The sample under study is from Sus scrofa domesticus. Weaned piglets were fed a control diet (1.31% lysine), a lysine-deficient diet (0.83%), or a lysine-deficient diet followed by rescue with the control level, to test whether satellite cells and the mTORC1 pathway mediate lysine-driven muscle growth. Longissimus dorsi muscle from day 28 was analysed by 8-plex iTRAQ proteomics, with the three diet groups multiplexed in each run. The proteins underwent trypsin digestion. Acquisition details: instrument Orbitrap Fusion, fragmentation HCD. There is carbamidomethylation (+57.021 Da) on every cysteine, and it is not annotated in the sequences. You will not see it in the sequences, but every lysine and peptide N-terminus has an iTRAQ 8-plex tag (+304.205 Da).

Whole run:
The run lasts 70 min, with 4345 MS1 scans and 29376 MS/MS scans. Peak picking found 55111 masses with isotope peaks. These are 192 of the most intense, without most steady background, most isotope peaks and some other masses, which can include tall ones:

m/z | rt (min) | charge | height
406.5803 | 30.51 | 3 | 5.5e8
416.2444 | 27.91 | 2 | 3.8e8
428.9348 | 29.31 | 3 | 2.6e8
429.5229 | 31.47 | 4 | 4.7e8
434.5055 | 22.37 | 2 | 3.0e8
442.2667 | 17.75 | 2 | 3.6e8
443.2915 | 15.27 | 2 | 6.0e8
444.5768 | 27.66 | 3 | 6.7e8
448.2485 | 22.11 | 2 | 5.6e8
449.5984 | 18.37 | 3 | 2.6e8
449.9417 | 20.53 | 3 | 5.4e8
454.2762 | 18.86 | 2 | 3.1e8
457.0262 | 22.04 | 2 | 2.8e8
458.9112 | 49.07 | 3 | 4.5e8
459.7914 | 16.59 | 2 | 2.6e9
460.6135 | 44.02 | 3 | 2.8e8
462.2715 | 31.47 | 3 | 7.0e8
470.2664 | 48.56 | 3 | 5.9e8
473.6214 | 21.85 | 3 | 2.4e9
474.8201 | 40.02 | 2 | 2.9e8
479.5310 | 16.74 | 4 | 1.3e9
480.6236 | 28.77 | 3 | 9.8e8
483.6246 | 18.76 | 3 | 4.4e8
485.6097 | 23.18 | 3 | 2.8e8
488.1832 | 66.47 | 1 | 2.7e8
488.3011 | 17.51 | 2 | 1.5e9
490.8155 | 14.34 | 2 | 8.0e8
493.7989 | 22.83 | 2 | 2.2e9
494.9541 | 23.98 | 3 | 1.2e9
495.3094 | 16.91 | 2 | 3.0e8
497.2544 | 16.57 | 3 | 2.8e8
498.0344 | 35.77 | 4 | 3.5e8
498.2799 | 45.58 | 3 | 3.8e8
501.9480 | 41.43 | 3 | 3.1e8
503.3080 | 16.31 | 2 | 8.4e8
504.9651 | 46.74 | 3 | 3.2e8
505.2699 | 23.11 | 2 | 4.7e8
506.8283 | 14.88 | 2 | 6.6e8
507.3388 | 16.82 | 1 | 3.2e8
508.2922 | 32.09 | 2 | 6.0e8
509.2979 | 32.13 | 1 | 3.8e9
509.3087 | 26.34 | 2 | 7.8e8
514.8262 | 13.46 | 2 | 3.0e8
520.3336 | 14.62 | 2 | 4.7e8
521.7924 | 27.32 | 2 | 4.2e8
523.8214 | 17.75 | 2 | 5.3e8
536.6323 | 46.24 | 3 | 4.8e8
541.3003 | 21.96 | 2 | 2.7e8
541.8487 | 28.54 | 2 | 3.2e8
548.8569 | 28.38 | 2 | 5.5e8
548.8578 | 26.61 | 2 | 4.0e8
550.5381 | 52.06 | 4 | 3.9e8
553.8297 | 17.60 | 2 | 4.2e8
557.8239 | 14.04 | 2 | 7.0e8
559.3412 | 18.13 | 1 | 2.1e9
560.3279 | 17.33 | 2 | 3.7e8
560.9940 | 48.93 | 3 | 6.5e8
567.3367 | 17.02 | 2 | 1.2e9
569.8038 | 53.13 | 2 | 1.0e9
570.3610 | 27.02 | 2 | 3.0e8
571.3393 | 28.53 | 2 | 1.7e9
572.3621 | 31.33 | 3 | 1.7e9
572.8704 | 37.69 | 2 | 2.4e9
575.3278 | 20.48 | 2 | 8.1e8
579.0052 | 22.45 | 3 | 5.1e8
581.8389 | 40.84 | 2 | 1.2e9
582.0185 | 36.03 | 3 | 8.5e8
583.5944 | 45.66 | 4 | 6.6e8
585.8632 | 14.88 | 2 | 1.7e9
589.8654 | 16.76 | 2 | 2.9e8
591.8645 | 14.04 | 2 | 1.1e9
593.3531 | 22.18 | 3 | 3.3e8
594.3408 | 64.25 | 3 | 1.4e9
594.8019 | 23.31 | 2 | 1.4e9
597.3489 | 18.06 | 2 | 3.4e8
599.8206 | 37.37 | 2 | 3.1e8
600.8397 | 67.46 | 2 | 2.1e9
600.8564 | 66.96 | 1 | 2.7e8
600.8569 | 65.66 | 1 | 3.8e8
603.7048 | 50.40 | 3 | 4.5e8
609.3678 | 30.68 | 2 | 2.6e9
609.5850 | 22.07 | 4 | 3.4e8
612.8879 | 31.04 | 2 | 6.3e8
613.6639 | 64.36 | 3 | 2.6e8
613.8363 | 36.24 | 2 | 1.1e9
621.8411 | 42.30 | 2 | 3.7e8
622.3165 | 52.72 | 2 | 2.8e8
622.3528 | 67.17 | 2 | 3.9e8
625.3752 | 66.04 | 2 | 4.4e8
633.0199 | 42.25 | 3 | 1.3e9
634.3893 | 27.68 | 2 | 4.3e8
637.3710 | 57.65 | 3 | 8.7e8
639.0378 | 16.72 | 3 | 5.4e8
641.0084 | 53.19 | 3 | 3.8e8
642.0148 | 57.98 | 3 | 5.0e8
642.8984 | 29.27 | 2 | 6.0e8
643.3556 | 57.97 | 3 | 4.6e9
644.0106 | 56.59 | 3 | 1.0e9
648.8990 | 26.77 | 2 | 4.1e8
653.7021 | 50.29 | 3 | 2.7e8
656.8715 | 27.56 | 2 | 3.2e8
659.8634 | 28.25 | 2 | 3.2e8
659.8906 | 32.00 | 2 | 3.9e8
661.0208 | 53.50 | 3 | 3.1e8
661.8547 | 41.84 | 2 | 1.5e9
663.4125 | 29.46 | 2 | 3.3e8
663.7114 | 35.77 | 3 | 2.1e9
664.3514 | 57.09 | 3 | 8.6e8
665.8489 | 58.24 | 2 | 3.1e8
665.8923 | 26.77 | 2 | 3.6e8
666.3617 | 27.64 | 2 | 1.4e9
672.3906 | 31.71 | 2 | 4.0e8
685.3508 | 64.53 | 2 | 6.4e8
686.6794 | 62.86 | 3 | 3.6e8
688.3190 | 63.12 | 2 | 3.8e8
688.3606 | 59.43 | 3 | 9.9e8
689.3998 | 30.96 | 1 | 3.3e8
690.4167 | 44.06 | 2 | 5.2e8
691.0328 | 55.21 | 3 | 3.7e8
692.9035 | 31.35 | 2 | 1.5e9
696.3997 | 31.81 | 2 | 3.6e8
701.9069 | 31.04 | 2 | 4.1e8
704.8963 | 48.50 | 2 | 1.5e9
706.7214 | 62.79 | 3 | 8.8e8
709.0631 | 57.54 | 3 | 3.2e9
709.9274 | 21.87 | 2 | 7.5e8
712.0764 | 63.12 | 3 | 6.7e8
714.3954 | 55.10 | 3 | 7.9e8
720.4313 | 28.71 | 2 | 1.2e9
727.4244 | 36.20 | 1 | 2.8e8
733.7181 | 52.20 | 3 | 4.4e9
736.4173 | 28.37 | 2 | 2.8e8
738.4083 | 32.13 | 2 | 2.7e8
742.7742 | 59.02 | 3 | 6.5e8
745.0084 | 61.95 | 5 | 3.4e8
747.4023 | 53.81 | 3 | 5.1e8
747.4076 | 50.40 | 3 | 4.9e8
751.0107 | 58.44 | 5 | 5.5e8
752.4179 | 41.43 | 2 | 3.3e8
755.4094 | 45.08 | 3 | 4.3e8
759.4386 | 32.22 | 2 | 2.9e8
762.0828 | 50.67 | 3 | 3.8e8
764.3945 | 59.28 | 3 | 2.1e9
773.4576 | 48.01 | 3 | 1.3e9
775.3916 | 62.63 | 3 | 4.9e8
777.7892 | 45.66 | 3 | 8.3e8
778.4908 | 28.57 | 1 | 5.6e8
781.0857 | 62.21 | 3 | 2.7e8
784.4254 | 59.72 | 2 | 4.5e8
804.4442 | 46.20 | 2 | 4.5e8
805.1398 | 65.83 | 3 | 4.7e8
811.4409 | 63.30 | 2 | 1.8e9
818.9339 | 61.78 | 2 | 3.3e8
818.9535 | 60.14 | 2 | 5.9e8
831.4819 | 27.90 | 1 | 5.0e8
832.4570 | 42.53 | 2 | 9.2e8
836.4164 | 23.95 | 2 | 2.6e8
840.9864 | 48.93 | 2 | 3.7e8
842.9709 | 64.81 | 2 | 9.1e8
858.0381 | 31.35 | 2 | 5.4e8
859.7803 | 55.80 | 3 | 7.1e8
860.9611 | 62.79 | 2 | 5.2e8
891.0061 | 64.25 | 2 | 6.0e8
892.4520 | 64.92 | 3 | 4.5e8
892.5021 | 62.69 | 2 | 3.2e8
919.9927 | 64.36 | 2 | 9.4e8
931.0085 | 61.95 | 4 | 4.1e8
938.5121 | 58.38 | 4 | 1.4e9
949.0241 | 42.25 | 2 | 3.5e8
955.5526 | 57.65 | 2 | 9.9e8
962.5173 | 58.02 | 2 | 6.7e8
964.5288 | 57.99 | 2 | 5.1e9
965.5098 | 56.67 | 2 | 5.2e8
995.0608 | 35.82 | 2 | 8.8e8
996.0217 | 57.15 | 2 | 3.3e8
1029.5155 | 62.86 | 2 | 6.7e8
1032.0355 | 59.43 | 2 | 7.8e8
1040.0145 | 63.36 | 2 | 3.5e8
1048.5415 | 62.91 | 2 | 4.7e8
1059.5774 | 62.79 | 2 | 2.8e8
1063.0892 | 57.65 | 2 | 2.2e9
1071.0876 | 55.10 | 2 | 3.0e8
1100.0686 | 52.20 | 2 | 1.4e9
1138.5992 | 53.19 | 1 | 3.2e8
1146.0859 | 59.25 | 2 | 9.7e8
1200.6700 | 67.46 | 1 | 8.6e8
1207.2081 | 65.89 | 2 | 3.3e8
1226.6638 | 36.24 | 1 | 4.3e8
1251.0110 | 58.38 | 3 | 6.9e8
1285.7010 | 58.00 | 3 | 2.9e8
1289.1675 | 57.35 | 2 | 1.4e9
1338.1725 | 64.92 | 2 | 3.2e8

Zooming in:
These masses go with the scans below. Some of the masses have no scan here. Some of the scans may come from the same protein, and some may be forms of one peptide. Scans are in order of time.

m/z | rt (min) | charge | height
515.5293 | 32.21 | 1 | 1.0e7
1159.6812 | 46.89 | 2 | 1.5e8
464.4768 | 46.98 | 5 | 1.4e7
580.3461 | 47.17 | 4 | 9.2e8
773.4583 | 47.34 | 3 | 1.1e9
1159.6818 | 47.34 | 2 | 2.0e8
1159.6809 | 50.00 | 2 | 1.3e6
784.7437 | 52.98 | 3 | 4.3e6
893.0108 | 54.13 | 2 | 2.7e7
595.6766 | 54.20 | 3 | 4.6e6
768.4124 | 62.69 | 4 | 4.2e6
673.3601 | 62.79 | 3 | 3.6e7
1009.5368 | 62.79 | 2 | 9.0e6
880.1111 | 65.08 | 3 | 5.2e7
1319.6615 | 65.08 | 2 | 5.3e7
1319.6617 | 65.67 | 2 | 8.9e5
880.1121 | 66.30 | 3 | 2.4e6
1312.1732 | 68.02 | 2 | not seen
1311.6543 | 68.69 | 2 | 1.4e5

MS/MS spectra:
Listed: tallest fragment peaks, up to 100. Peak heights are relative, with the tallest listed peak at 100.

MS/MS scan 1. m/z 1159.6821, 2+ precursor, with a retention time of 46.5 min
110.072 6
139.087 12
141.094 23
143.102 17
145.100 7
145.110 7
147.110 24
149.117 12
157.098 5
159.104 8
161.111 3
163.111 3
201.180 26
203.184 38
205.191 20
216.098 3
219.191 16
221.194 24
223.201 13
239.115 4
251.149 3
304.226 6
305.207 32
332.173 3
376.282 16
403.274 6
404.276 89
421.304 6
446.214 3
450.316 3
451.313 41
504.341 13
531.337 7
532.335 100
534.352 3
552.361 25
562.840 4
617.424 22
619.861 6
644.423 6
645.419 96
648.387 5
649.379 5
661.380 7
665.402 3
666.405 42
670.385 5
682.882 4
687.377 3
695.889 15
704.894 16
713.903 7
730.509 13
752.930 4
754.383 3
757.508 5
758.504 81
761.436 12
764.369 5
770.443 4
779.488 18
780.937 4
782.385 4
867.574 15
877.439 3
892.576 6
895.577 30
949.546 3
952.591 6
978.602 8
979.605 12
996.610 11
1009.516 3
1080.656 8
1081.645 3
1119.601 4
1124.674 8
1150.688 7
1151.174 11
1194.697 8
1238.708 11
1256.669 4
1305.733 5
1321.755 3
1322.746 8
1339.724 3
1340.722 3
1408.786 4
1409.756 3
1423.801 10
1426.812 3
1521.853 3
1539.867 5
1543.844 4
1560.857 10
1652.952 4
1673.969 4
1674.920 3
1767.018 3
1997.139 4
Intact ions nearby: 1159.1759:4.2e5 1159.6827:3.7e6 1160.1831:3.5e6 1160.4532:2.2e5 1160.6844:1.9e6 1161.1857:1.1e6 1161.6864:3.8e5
Peak identities: y1 451.313, y2 552.361, y3 666.405, y4 779.488, y5 892.576, y6 979.605, y7 1080.656, y8 1194.697, y9 1322.746, y10 1423.801, y11 1560.857, y11++ 780.937, y12 1673.969, b1 404.276, b2 532.335, b3 645.419, b4 758.504, b5 895.577, b6 996.610, b7 1124.674, b7++ 562.840, b8 1238.708, b8++ 619.861, b9++ 670.385, b10 1426.812, b10++ 713.903, b11 1539.867, b11++ 770.443, b12 1652.952, b13 1767.018, y2-H2O 534.352, y3-H2O 648.387, y3-NH3 649.379, y9-NH3 1305.733, y11-NH3 1543.844, y14-NH3++ 949.546, b6-H2O 978.602, b9-H2O 1321.755, b9-H2O++ 661.380, b10-H2O 1408.786, b10-NH3 1409.756, b10-H2O++ 704.894, b11-H2O 1521.853, b11-H2O++ 761.436, a1 376.282, a2 504.341, a3 617.424, a4 730.509, a5 867.574, p-H2O++ 1150.688, p-NH3++ 1151.174, int NT 216.098, int LH 251.149, imm H 110.072
Candidate sequences:
- VQLLHTQNTSLINTK (confidence 0.99)
Source protein: Myosin-1 (MYH1, Q9TV61) (or a close relative)

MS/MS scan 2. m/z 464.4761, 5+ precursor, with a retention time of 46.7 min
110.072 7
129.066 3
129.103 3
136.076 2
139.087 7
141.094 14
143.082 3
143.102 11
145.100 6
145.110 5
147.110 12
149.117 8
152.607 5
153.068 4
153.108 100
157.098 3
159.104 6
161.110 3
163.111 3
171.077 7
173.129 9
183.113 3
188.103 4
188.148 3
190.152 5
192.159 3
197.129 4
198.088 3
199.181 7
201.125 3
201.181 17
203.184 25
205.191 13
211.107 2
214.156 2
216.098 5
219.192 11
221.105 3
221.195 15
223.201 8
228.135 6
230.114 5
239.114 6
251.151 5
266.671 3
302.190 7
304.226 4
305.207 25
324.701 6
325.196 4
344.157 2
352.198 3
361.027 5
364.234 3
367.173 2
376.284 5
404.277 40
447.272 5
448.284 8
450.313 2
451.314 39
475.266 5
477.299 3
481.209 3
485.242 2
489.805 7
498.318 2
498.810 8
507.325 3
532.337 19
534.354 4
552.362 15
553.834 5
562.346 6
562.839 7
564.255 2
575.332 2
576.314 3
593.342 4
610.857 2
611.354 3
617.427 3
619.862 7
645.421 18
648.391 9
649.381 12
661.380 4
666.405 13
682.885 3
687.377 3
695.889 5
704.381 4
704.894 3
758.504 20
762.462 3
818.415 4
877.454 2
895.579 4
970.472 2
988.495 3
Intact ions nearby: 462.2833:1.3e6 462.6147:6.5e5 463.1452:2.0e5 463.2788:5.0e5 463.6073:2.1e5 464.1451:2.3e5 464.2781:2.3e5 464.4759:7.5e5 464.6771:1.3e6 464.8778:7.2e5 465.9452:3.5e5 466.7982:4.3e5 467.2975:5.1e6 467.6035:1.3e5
The same neutral mass as scan 1, in a different charge state and at about the same time. The peaks in common include that scan's b2, b3, b4, b7++, b8++, y1, y2 and y3.
Peak identities: y1 451.314, y2 552.362, y3 666.405, b1 404.277, b2 532.337, b3 645.421, b4 758.504, b5++ 448.284, b6++ 498.810, b7++ 562.839, b8++ 619.862, y2-H2O 534.354, y3-H2O 648.391, y3-NH3 649.381, y3-H2O++ 324.701, y3-NH3++ 325.196, y4-NH3 762.462, b6-H2O++ 489.805, b7-H2O++ 553.834, b8-H2O++ 610.857, b9-H2O++ 661.380, b10-H2O++ 704.894, a1 376.284, a3 617.427, int TQN 344.157, int LHT 352.198, int LLH 364.234, int HTQ 367.173, imm H 110.072, b8-H2O++ iso1 611.354
Candidate sequences:
- VQLLHTQNTSLINTK (confidence 0.99)
Source protein: Myosin-1 (MYH1, Q9TV61) (or a close relative)

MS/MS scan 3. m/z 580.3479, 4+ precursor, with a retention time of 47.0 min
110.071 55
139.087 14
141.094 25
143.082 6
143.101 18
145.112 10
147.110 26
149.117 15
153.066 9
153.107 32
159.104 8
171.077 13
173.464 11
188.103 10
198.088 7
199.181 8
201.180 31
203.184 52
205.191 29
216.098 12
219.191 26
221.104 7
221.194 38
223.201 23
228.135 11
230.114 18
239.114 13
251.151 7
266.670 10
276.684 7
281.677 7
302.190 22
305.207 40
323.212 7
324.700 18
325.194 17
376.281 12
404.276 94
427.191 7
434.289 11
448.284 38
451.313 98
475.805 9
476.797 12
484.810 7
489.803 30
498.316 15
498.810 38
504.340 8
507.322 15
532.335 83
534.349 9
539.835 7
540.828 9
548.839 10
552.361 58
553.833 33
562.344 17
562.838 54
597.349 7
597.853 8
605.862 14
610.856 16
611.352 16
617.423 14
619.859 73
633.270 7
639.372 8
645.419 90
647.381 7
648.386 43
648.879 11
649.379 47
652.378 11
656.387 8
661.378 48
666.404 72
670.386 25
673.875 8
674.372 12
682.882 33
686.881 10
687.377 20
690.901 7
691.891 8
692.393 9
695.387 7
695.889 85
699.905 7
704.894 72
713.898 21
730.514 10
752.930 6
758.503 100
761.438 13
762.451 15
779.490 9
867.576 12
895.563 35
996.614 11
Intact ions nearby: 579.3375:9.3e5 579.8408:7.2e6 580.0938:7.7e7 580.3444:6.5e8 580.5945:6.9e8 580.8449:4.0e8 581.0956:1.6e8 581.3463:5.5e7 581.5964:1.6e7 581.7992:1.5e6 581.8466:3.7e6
The same neutral mass as scan 1, in a different charge state and at about the same time. The peaks in common include that scan's b7++, b8++, b9++, b10++, y1, y2, y3 and y4.
Peak identities: y1 451.313, y2 552.361, y2++ 276.684, y3 666.404, y4 779.490, y7++ 540.828, y8++ 597.853, b1 404.276, b2 532.335, b3 645.419, b4 758.503, b5 895.563, b5++ 448.284, b6 996.614, b6++ 498.810, b7++ 562.838, b8++ 619.859, b9++ 670.386, b10++ 713.898, y1-NH3 434.289, y2-H2O 534.349, y3-H2O 648.386, y3-NH3 649.379, y3-H2O++ 324.700, y3-NH3++ 325.194, y4-NH3 762.451, b6-H2O++ 489.803, b7-H2O++ 553.833, b8-H2O++ 610.856, b8-NH3++ 611.352, b9-H2O++ 661.378, b10-H2O++ 704.894, b11-H2O++ 761.438, a1 376.281, a2 504.340, a3 617.423, a4 730.514, int NT-CO 188.103, int NT-H2O 198.088, int NT 216.098, int IN 228.135, int TQ 230.114, int HT 239.114, imm H 110.071
Candidate sequences:
- VQLLHTQNTSLINTK (confidence 0.99)
Source protein: Myosin-1 (MYH1, Q9TV61) (or a close relative)

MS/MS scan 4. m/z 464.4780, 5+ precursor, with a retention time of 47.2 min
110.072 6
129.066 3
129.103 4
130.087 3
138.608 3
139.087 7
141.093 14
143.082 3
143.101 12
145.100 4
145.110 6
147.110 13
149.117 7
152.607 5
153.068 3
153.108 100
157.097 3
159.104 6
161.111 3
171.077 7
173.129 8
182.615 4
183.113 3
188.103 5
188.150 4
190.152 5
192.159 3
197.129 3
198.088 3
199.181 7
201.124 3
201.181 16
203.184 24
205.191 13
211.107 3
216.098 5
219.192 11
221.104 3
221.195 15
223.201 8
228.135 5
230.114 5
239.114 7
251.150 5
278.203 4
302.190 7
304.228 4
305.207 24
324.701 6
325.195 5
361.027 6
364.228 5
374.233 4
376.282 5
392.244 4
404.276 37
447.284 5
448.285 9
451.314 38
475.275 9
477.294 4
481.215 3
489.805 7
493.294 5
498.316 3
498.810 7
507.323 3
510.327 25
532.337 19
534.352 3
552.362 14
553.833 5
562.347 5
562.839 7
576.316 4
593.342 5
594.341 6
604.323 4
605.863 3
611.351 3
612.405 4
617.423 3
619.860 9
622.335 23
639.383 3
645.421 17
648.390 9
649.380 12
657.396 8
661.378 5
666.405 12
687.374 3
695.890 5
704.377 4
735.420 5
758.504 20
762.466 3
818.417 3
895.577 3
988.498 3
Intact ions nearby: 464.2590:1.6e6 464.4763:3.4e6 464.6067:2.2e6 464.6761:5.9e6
Same neutral mass as scan 1, in a different charge state. Shared peaks include that scan's b2, b3, b4, b7++, b8++, y1, y2 and y3.
Peak identities: y1 451.314, y2 552.362, y3 666.405, b1 404.276, b2 532.337, b3 645.421, b4 758.504, b5++ 448.285, b6++ 498.810, b7++ 562.839, b8++ 619.860, y2-H2O 534.352, y3-H2O 648.390, y3-NH3 649.380, y3-H2O++ 324.701, y3-NH3++ 325.195, y4-NH3 762.466, b6-H2O++ 489.805, b7-H2O++ 553.833, b8-NH3++ 611.351, b9-H2O++ 661.378, a1 376.282, a3 617.423, int HTQN 481.215, imm H 110.072
Candidate sequences:
- VQLLHTQNTSLINTK (confidence 0.99)
Source protein: Myosin-1 (MYH1, Q9TV61) (or a close relative)

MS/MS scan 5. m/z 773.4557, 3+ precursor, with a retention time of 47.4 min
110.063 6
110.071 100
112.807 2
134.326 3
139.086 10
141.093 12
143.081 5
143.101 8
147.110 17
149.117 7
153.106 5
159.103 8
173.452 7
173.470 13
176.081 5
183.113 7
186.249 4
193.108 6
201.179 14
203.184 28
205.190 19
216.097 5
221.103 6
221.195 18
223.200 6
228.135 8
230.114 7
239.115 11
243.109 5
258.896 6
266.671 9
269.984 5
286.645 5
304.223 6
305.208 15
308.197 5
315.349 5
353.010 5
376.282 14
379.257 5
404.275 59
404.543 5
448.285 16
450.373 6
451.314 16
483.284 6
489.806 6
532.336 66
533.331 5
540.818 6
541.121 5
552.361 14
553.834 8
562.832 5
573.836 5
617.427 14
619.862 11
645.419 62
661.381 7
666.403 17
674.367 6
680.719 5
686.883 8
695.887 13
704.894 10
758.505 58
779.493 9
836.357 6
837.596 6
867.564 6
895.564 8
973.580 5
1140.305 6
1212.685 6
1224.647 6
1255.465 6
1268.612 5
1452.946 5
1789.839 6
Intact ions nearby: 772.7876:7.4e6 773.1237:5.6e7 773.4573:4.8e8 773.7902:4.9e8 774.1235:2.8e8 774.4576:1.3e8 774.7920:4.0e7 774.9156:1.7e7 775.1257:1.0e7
The same neutral mass as scan 2, at another charge. Shared peaks include that scan's b3, b4, b5++, b7++, b8++, y1, y2 and y3.
Peak identities: y1 451.314, y2 552.361, y3 666.403, y4 779.493, y7++ 540.818, b1 404.275, b2 532.336, b3 645.419, b4 758.505, b5 895.564, b5++ 448.285, b7++ 562.832, b8++ 619.862, b6-H2O++ 489.806, b7-H2O++ 553.834, b9-H2O++ 661.381, b10-H2O++ 704.894, a1 376.282, a3 617.427, a5 867.564, int NT 216.097, int HT-H2O 221.103, int IN 228.135, int TQ 230.114, int HT 239.115, int QN 243.109, imm H 110.071, whole tag 305.208
Candidate sequences:
- VQLLHTQNTSLINTK (confidence 0.99)
Source protein: Myosin-1 (MYH1, Q9TV61) (or a close relative)

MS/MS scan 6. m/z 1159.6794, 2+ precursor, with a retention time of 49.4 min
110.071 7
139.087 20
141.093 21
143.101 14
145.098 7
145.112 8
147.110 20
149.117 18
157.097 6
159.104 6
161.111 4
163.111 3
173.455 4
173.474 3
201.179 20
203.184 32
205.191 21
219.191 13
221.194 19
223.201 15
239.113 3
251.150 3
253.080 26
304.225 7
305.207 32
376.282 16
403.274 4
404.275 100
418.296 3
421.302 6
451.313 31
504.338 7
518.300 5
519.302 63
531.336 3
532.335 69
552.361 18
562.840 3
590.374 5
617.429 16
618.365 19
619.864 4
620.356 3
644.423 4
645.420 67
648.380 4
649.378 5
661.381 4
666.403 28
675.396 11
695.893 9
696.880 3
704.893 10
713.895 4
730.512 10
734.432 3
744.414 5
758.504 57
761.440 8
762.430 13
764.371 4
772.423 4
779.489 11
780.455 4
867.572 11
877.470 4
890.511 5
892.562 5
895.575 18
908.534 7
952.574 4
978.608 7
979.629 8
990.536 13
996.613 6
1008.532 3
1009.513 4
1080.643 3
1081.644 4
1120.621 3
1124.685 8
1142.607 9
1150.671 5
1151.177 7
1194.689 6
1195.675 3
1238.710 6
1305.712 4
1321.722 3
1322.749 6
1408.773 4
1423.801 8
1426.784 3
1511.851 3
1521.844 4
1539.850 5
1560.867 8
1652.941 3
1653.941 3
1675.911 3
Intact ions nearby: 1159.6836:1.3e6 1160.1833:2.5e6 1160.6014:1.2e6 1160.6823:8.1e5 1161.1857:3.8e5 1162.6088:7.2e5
The same neutral mass as scan 2, at another charge, but 3 min later. Recurring here: scan 2's b2, b3, b4, b7++, b8++, y1, y2 and y3.
Peak identities: y1 451.313, y2 552.361, y3 666.403, y4 779.489, y5 892.562, y7 1080.643, y8 1194.689, y9 1322.749, y10 1423.801, y11 1560.867, b1 404.275, b2 532.335, b3 645.420, b4 758.504, b5 895.575, b6 996.613, b7 1124.685, b7++ 562.840, b8 1238.710, b8++ 619.864, b10 1426.784, b10++ 713.895, b11 1539.850, b12 1652.941, y3-NH3 649.378, y9-NH3 1305.712, y11-NH3++ 772.423, b6-H2O 978.608, b9-H2O 1321.722, b9-H2O++ 661.381, b10-H2O 1408.773, b10-H2O++ 704.893, b11-H2O 1521.844, b11-H2O++ 761.440, a1 376.282, a2 504.338, a3 617.429, a4 730.512, a5 867.572, p-H2O++ 1150.671, p-NH3++ 1151.177, int HT 239.113, int LH 251.150, imm H 110.071, y7 iso1 1081.644, b12 iso1 1653.941
Candidate sequences:
- VQLLHTQNTSLINTK (confidence 0.99)
Source protein: Myosin-1 (MYH1, Q9TV61) (or a close relative)

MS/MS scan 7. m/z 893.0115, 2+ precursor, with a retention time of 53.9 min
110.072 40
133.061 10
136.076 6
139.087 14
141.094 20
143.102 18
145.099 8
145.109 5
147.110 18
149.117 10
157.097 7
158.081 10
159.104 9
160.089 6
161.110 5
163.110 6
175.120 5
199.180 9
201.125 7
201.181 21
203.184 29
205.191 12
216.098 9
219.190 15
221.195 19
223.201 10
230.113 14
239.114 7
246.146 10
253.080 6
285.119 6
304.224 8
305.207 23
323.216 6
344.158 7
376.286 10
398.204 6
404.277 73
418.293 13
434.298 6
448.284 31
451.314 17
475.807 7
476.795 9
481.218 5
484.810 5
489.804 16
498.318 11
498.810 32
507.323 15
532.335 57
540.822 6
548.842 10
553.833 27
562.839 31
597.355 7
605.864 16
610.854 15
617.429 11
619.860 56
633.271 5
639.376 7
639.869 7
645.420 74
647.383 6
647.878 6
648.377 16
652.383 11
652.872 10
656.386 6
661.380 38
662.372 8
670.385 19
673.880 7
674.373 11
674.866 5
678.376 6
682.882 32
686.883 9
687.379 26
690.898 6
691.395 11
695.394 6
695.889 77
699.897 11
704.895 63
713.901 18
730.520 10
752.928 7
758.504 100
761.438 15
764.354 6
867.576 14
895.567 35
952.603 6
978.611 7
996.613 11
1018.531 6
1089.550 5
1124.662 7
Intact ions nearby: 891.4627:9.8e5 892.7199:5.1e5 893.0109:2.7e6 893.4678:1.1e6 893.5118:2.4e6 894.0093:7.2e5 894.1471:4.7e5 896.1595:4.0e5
Compared with scan 2, the neutral mass is about 533.34 Da lighter. Recurring here: scan 2's b1, b2, b3, b4, b6++, b7++ and b8++.
Peak identities: y1 133.061, y2 246.146, b1 404.277, b2 532.335, b3 645.420, b4 758.504, b5 895.567, b6 996.613, b6++ 498.810, b7 1124.662, b7++ 562.839, b8++ 619.860, b9++ 670.385, b10++ 713.901, b6-H2O 978.611, b6-H2O++ 489.804, b7-H2O++ 553.833, b8-H2O++ 610.854, b9-H2O++ 661.380, b10-H2O++ 704.895, b11-H2O++ 761.438, a1 376.286, a3 617.429, int SL 201.125, int NT 216.098, int TQ 230.113, int HT 239.114, int TQN 344.158, imm H 110.072
Candidate sequences:
- VQLLHTQNTSLIN (confidence 0.99)
Source protein: Myosin-1 (MYH1, Q9TV61) (or a close relative)

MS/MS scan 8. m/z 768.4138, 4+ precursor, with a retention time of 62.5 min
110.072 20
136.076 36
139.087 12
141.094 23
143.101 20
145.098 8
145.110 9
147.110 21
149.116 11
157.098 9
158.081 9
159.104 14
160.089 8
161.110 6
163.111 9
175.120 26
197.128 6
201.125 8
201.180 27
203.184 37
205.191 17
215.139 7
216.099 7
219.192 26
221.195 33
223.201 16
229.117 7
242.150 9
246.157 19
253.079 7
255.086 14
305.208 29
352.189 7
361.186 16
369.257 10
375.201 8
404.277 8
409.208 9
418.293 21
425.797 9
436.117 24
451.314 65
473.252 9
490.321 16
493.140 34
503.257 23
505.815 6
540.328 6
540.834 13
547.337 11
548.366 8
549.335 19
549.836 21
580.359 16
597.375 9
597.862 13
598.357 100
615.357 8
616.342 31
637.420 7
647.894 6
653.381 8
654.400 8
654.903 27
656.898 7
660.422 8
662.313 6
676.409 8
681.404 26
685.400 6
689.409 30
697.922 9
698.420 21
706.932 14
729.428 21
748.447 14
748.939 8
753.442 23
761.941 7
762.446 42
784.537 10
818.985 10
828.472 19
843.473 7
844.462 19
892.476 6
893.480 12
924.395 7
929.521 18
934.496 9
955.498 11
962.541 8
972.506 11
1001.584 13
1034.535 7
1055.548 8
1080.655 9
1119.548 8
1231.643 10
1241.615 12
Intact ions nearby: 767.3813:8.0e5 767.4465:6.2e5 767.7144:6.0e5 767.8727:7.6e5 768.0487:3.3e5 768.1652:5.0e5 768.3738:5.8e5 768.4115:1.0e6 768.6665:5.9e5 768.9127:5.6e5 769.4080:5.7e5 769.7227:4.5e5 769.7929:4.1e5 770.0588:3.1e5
Peak identities: y1 175.120, y2 246.157, y3 375.201, y4 503.257, y5 616.342, y6 729.428, y7 844.462, b1++ 369.257, b2++ 425.797, b3++ 490.321, b5++ 598.357, b6++ 654.903, b7++ 698.420, b8++ 762.446, b9++ 818.985, y8-H2O 955.498, b7-H2O++ 689.409, b8-H2O++ 753.442
Candidate sequences:
- KLETDISQIQGEM(+15.99)EDIIQEAR (confidence 0.90)
Source protein: Myosin-1 (MYH1, Q9TV61)

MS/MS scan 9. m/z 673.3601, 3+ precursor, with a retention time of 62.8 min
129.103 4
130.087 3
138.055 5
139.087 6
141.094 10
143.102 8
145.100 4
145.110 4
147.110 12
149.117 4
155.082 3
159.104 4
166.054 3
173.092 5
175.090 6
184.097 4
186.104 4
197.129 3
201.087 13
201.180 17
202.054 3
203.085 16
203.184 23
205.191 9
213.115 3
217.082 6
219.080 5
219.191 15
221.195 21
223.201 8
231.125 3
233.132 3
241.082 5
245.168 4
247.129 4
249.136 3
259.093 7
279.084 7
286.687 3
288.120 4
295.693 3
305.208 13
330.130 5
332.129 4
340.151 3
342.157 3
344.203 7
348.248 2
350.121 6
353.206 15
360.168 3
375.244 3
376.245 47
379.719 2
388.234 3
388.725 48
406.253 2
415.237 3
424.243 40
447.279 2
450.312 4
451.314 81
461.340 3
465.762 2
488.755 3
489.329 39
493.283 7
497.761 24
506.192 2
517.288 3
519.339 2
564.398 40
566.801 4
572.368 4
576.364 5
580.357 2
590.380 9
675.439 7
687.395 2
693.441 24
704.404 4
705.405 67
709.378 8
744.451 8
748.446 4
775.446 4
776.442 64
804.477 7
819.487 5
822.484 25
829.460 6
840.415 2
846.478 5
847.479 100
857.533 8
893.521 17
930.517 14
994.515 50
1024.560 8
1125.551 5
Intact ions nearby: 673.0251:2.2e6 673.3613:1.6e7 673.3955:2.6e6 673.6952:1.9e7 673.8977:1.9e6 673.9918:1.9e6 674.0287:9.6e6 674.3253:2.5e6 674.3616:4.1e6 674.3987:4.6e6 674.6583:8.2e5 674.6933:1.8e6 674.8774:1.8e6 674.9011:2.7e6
Peak identities: y1 451.314, y2 564.398, y3 693.441, y4 822.484, y5 893.521, y6 1024.560, b1 376.245, b2 489.329, b3 590.380, b4 705.405, b5 776.442, b6 847.479, b7 994.515, b8 1125.551, y4-H2O 804.477, b3-H2O 572.368, b4-H2O 687.395, b6-H2O 829.460, b7-CH4SO 930.517, a2 461.340, a5 748.446, a6 819.487, int AE-CO 173.092, int MA-CO 175.090, int AE 201.087, int MA 203.085, int TD 217.082, int AM(+15.99) 219.080, int EE-H2O 241.082, int EE 259.093, int M(+15.99)M 279.084, int TDA 288.120, int AEE 330.130, int AM(+15.99)M 350.121
Candidate sequences:
- AITDAAM(+15.99)MAEELK (confidence 0.99)
Source protein: Myosin-1 (MYH1, Q9TV61) (or a close relative)

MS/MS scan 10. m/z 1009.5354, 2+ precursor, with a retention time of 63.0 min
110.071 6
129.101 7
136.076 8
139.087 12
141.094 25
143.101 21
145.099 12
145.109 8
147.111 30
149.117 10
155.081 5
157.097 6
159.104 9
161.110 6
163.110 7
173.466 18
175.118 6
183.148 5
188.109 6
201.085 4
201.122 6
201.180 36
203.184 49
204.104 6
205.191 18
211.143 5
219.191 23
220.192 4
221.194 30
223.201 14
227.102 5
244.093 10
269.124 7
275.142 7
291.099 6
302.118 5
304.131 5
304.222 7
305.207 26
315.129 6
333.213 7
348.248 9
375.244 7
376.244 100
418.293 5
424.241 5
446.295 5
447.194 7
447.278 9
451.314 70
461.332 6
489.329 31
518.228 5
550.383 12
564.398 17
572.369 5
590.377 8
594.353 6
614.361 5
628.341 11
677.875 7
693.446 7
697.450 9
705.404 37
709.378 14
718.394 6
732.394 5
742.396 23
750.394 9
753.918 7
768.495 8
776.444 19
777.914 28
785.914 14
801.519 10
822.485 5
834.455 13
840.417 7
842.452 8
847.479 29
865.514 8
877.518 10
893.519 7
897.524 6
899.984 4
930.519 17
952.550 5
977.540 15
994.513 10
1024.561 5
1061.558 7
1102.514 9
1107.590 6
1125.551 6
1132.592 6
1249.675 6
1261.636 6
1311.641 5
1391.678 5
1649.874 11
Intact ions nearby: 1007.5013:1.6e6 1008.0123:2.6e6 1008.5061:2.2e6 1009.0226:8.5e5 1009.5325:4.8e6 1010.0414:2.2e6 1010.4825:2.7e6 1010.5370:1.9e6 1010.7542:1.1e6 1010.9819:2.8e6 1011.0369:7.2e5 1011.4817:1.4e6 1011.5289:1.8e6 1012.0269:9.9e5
Same neutral mass as scan 9, at another charge and at about the same time. The peaks in common include scan 9's b7, b8, y1, y2, y3, y4, y5 and y6.
Peak identities: y1 451.314, y2 564.398, y3 693.446, y4 822.485, y5 893.519, y6 1024.561, b1 376.244, b2 489.329, b3 590.377, b4 705.404, b5 776.444, b6 847.479, b7 994.513, b8 1125.551, y7-CH4SO 1107.590, y9-CH4SO 1249.675, b3-H2O 572.369, b7-CH4SO 930.519, b8-CH4SO 1061.558, b9-CH4SO 1132.592, b10-CH4SO 1261.636, a1 348.248, a2 461.332, p-CH4SO++ 977.540
Candidate sequences:
- AITDAAM(+15.99)MAEELK (confidence 0.98)
Source protein: Myosin-1 (MYH1, Q9TV61) (or a close relative)

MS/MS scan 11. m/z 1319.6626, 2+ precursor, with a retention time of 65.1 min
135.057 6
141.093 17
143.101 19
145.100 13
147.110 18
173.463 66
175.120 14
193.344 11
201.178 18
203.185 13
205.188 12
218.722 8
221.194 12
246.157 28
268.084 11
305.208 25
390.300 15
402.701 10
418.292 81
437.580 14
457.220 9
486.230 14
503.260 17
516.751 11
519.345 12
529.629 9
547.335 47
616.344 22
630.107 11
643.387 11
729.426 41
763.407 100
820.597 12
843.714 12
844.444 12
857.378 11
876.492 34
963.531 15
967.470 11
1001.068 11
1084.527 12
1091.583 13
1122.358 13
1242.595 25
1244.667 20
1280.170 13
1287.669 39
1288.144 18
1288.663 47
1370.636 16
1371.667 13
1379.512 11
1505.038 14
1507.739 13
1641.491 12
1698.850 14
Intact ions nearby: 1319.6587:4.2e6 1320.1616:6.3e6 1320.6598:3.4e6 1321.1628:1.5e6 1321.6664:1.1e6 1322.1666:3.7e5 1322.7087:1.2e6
Relative to scan 8, the neutral mass is about 432.32 Da lighter. Shared peaks include scan 8's y1, y2, y4, y5, y6 and y7.
Peak identities: y1 175.120, y2 246.157, y4 503.260, y5 616.344, y6 729.426, y7 844.444, b1 418.292, b2 547.335, b4 763.407, b5 876.492, b6 963.531, b7 1091.583, y4-NH3 486.230, y11-CH4SO 1242.595, a1 390.300, a2 519.345, p-CH4SO++ 1287.669
Candidate sequences:
- LETDISQIQGEM(+15.99)EDIIQEAR (confidence 0.99)
Source protein: Myosin-1 (MYH1, Q9TV61)

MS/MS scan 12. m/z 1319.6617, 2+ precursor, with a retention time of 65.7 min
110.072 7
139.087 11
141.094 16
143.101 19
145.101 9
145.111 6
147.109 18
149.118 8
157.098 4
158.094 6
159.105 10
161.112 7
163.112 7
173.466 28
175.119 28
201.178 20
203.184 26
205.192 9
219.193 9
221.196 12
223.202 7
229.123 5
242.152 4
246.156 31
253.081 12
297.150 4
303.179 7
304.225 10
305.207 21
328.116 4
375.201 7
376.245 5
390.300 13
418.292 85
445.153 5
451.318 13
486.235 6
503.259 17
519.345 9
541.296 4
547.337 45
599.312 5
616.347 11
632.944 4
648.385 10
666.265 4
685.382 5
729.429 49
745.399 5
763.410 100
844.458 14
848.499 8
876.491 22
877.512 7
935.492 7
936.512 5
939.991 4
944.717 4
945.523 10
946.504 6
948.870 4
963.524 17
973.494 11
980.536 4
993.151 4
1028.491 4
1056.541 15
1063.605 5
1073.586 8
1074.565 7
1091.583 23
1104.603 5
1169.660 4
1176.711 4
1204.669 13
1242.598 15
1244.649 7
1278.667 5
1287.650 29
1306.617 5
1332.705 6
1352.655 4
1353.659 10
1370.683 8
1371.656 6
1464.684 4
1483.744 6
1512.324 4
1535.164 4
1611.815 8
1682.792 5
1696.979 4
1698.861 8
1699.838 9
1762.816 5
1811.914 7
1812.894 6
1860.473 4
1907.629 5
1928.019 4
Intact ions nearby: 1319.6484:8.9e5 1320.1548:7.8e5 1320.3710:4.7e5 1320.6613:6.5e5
Same precursor as scan 11. The peaks in common include that scan's b6, b7, y1, y2, y4, y5, y6 and y7.
Peak identities: y1 175.119, y2 246.156, y3 375.201, y4 503.259, y5 616.347, y6 729.429, y7 844.458, y8 973.494, y11 1306.617, y15 1762.816, b1 418.292, b2 547.337, b3 648.385, b4 763.410, b5 876.491, b6 963.524, b7 1091.583, b8 1204.669, b9 1332.705, y1-NH3 158.094, y4-NH3 486.235, y5-NH3 599.312, y11-CH4SO 1242.598, y13-CH4SO 1483.744, y16-CH4SO 1811.914, b4-H2O 745.399, b6-H2O 945.523, b7-H2O 1073.586, b7-NH3 1074.565, a1 390.300, a2 519.345, a5 848.499, int QI 242.152
Candidate sequences:
- LETDISQIQGEM(+15.99)EDIIQEAR (confidence 0.99)
Source protein: Myosin-1 (MYH1, Q9TV61)

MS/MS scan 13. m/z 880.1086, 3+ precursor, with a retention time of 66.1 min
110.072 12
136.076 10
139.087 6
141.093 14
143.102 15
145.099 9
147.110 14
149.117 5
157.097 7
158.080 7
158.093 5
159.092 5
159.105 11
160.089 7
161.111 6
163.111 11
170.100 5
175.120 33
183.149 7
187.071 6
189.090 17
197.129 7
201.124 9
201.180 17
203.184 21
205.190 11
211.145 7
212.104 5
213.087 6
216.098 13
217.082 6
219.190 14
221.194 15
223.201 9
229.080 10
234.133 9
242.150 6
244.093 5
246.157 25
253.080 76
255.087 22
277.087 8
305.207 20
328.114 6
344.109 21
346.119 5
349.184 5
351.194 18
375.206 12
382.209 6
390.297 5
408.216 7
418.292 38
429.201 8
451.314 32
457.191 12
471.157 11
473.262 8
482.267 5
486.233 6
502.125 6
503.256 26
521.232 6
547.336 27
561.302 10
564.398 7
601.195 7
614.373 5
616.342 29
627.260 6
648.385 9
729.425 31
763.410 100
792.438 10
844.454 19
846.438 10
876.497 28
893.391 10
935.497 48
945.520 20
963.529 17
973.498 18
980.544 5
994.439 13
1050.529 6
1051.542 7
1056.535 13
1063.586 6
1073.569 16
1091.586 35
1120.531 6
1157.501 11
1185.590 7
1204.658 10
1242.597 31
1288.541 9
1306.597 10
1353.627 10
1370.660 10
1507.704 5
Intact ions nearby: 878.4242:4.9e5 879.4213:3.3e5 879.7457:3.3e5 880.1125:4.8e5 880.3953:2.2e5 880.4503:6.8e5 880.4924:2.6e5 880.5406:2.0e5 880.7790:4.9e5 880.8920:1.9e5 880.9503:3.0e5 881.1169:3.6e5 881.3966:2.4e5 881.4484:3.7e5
The same neutral mass as scan 12, in a different charge state and at about the same time. Recurring here: scan 12's y2, y3, y4, y5, y6, y7, y8 and y11.
Peak identities: y1 175.120, y2 246.157, y3 375.206, y4 503.256, y5 616.342, y6 729.425, y7 844.454, y8 973.498, y9 1120.531, y11 1306.597, b1 418.292, b2 547.336, b3 648.385, b4 763.410, b5 876.497, b6 963.529, b7 1091.586, b8 1204.658, y1-NH3 158.093, y4-NH3 486.233, y9-CH4SO 1056.535, y11-CH4SO 1242.597, y12-CH4SO 1370.660, b6-H2O 945.520, b7-H2O 1073.569, a1 390.297, a7 1063.586
Candidate sequences:
- LETDISQIQGEM(+15.99)EDIIQEAR (confidence 0.99)
Source protein: Myosin-1 (MYH1, Q9TV61)

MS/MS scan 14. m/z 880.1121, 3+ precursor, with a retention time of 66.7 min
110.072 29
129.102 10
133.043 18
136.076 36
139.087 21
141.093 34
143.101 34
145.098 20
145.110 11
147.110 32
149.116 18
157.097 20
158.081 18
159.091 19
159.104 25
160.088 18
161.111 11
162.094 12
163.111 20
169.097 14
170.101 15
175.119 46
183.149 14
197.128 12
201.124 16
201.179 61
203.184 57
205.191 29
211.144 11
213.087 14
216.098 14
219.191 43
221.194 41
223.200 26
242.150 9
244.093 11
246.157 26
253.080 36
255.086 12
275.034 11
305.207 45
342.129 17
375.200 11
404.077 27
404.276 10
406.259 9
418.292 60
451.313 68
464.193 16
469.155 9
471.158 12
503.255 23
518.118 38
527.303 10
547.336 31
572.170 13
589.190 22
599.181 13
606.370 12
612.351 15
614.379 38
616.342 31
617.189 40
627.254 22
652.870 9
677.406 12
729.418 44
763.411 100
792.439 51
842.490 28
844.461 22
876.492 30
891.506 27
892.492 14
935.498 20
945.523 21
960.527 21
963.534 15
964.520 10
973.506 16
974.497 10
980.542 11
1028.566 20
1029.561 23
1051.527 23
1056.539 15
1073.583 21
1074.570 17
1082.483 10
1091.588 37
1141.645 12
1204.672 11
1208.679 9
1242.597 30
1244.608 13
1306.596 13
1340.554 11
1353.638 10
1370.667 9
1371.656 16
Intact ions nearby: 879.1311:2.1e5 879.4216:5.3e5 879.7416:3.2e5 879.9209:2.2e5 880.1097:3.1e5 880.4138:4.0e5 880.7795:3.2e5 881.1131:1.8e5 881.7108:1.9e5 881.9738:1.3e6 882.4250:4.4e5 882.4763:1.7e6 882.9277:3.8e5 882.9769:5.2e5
Same neutral mass as scan 11, at another charge, but 2 min later. The peaks in common include scan 11's b6, b7, y1, y2, y4, y5, y6 and y7.
Peak identities: y1 175.119, y2 246.157, y3 375.200, y4 503.255, y5 616.342, y6 729.418, y7 844.461, y8 973.506, y11 1306.596, b1 418.292, b2 547.336, b4 763.411, b5 876.492, b6 963.534, b7 1091.588, b8 1204.672, y9-CH4SO 1056.539, y11-CH4SO 1242.597, b6-H2O 945.523, b7-H2O 1073.583, b7-NH3 1074.570
Candidate sequences:
- LETDISQIQGEM(+15.99)EDIIQEAR (confidence 0.99)
Source protein: Myosin-1 (MYH1, Q9TV61)

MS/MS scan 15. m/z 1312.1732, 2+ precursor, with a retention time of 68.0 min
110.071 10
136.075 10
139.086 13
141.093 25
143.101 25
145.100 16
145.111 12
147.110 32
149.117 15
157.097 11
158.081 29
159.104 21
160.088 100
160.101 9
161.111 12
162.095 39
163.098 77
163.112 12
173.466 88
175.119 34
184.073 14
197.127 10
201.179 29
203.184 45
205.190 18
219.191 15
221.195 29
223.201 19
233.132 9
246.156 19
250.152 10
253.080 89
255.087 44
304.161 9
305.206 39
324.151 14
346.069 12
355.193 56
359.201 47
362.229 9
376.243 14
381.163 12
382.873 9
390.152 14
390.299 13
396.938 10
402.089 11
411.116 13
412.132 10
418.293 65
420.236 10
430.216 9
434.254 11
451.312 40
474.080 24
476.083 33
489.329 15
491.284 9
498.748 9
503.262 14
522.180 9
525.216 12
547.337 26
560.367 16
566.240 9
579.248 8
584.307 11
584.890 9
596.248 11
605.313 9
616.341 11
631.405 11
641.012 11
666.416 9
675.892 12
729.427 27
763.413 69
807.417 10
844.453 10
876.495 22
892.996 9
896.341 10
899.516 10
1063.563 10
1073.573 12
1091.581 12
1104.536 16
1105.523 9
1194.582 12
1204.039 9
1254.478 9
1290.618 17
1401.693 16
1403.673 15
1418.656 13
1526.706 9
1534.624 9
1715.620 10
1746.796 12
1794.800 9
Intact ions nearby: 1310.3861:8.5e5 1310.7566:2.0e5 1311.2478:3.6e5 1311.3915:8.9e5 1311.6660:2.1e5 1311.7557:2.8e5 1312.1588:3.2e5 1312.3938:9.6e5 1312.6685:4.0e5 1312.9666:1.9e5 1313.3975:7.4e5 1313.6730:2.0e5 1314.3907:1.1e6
Peak identities: y1 175.119, y2 246.156, y4 503.262, y5 616.341, y6 729.427, y7 844.453, y9 1104.536, y12 1418.656, b1 418.293, b2 547.337, b4 763.413, b5 876.495, b7 1091.581, b7-H2O 1073.573, a1 390.299
Candidate sequences:
- LETDISQIQGEMEDIIQEAR as its M+1 isotope (confidence 0.90)
Source protein: Myosin-1 (MYH1, Q9TV61)

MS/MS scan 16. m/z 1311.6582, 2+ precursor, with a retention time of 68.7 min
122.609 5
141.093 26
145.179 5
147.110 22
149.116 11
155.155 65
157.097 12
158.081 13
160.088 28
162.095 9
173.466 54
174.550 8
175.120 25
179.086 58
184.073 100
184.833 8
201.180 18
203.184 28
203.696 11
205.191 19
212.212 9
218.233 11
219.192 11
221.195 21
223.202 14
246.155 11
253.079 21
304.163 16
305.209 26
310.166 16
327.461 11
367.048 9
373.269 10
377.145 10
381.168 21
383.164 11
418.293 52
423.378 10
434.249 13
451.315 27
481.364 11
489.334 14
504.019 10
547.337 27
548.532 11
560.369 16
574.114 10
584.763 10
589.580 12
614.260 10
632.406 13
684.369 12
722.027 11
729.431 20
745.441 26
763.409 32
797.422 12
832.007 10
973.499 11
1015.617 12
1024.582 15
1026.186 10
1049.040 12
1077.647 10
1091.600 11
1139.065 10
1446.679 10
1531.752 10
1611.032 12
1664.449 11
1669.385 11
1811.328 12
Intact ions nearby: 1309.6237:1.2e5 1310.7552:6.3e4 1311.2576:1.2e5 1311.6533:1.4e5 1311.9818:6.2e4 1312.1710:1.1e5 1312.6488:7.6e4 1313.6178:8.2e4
Compared with scan 13, this peptide measures about 16.00 Da lighter. The peaks in common include that scan's b1, b2, b4, b7, y1, y2, y6 and y8.
Peak identities: y1 175.120, y2 246.155, y6 729.431, y8 973.499, y13 1531.752, b1 418.293, b2 547.337, b4 763.409, b7 1091.600
Candidate sequences:
- LETDISQIQGEMEDIIQEAR (confidence 0.90)
Source protein: Myosin-1 (MYH1, Q9TV61)

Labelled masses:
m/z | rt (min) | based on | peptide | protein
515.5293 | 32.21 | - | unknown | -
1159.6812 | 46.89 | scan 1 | VQLLHTQNTSLINTK | MYH1 (or a close relative)
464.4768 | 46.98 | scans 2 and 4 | VQLLHTQNTSLINTK | MYH1 (or a close relative)
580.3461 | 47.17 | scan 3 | VQLLHTQNTSLINTK | MYH1 (or a close relative)
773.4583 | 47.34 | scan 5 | VQLLHTQNTSLINTK | MYH1 (or a close relative)
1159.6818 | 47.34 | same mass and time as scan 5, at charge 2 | VQLLHTQNTSLINTK | MYH1 (or a close relative)
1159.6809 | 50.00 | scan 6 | VQLLHTQNTSLINTK | MYH1 (or a close relative)
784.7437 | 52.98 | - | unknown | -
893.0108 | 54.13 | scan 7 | VQLLHTQNTSLIN | MYH1 (or a close relative)
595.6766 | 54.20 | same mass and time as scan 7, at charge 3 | VQLLHTQNTSLIN | MYH1 (or a close relative)
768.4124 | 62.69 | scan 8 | KLETDISQIQGEM(+15.99)EDIIQEAR | MYH1
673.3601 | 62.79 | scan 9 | AITDAAM(+15.99)MAEELK | MYH1 (or a close relative)
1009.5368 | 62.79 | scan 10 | AITDAAM(+15.99)MAEELK | MYH1 (or a close relative)
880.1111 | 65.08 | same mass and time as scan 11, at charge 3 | LETDISQIQGEM(+15.99)EDIIQEAR | MYH1
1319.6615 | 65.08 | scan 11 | LETDISQIQGEM(+15.99)EDIIQEAR | MYH1
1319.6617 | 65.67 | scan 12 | LETDISQIQGEM(+15.99)EDIIQEAR | MYH1
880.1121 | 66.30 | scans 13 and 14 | LETDISQIQGEM(+15.99)EDIIQEAR | MYH1
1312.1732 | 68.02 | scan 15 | LETDISQIQGEMEDIIQEAR as its M+1 isotope | MYH1
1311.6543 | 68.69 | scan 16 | LETDISQIQGEMEDIIQEAR | MYH1

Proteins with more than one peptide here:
- Scans 1, 2, 3, 4, 5, 6, 7, 8, 9, 10, 11, 12, 13, 14, 15 and 16: 5 peptides of Myosin-1 (MYH1, Q9TV61). These scans cover residues 1717-1731, 1733-1753 and 1762-1774 of its 1939 residues. 3 of the peptides could also come from a close relative.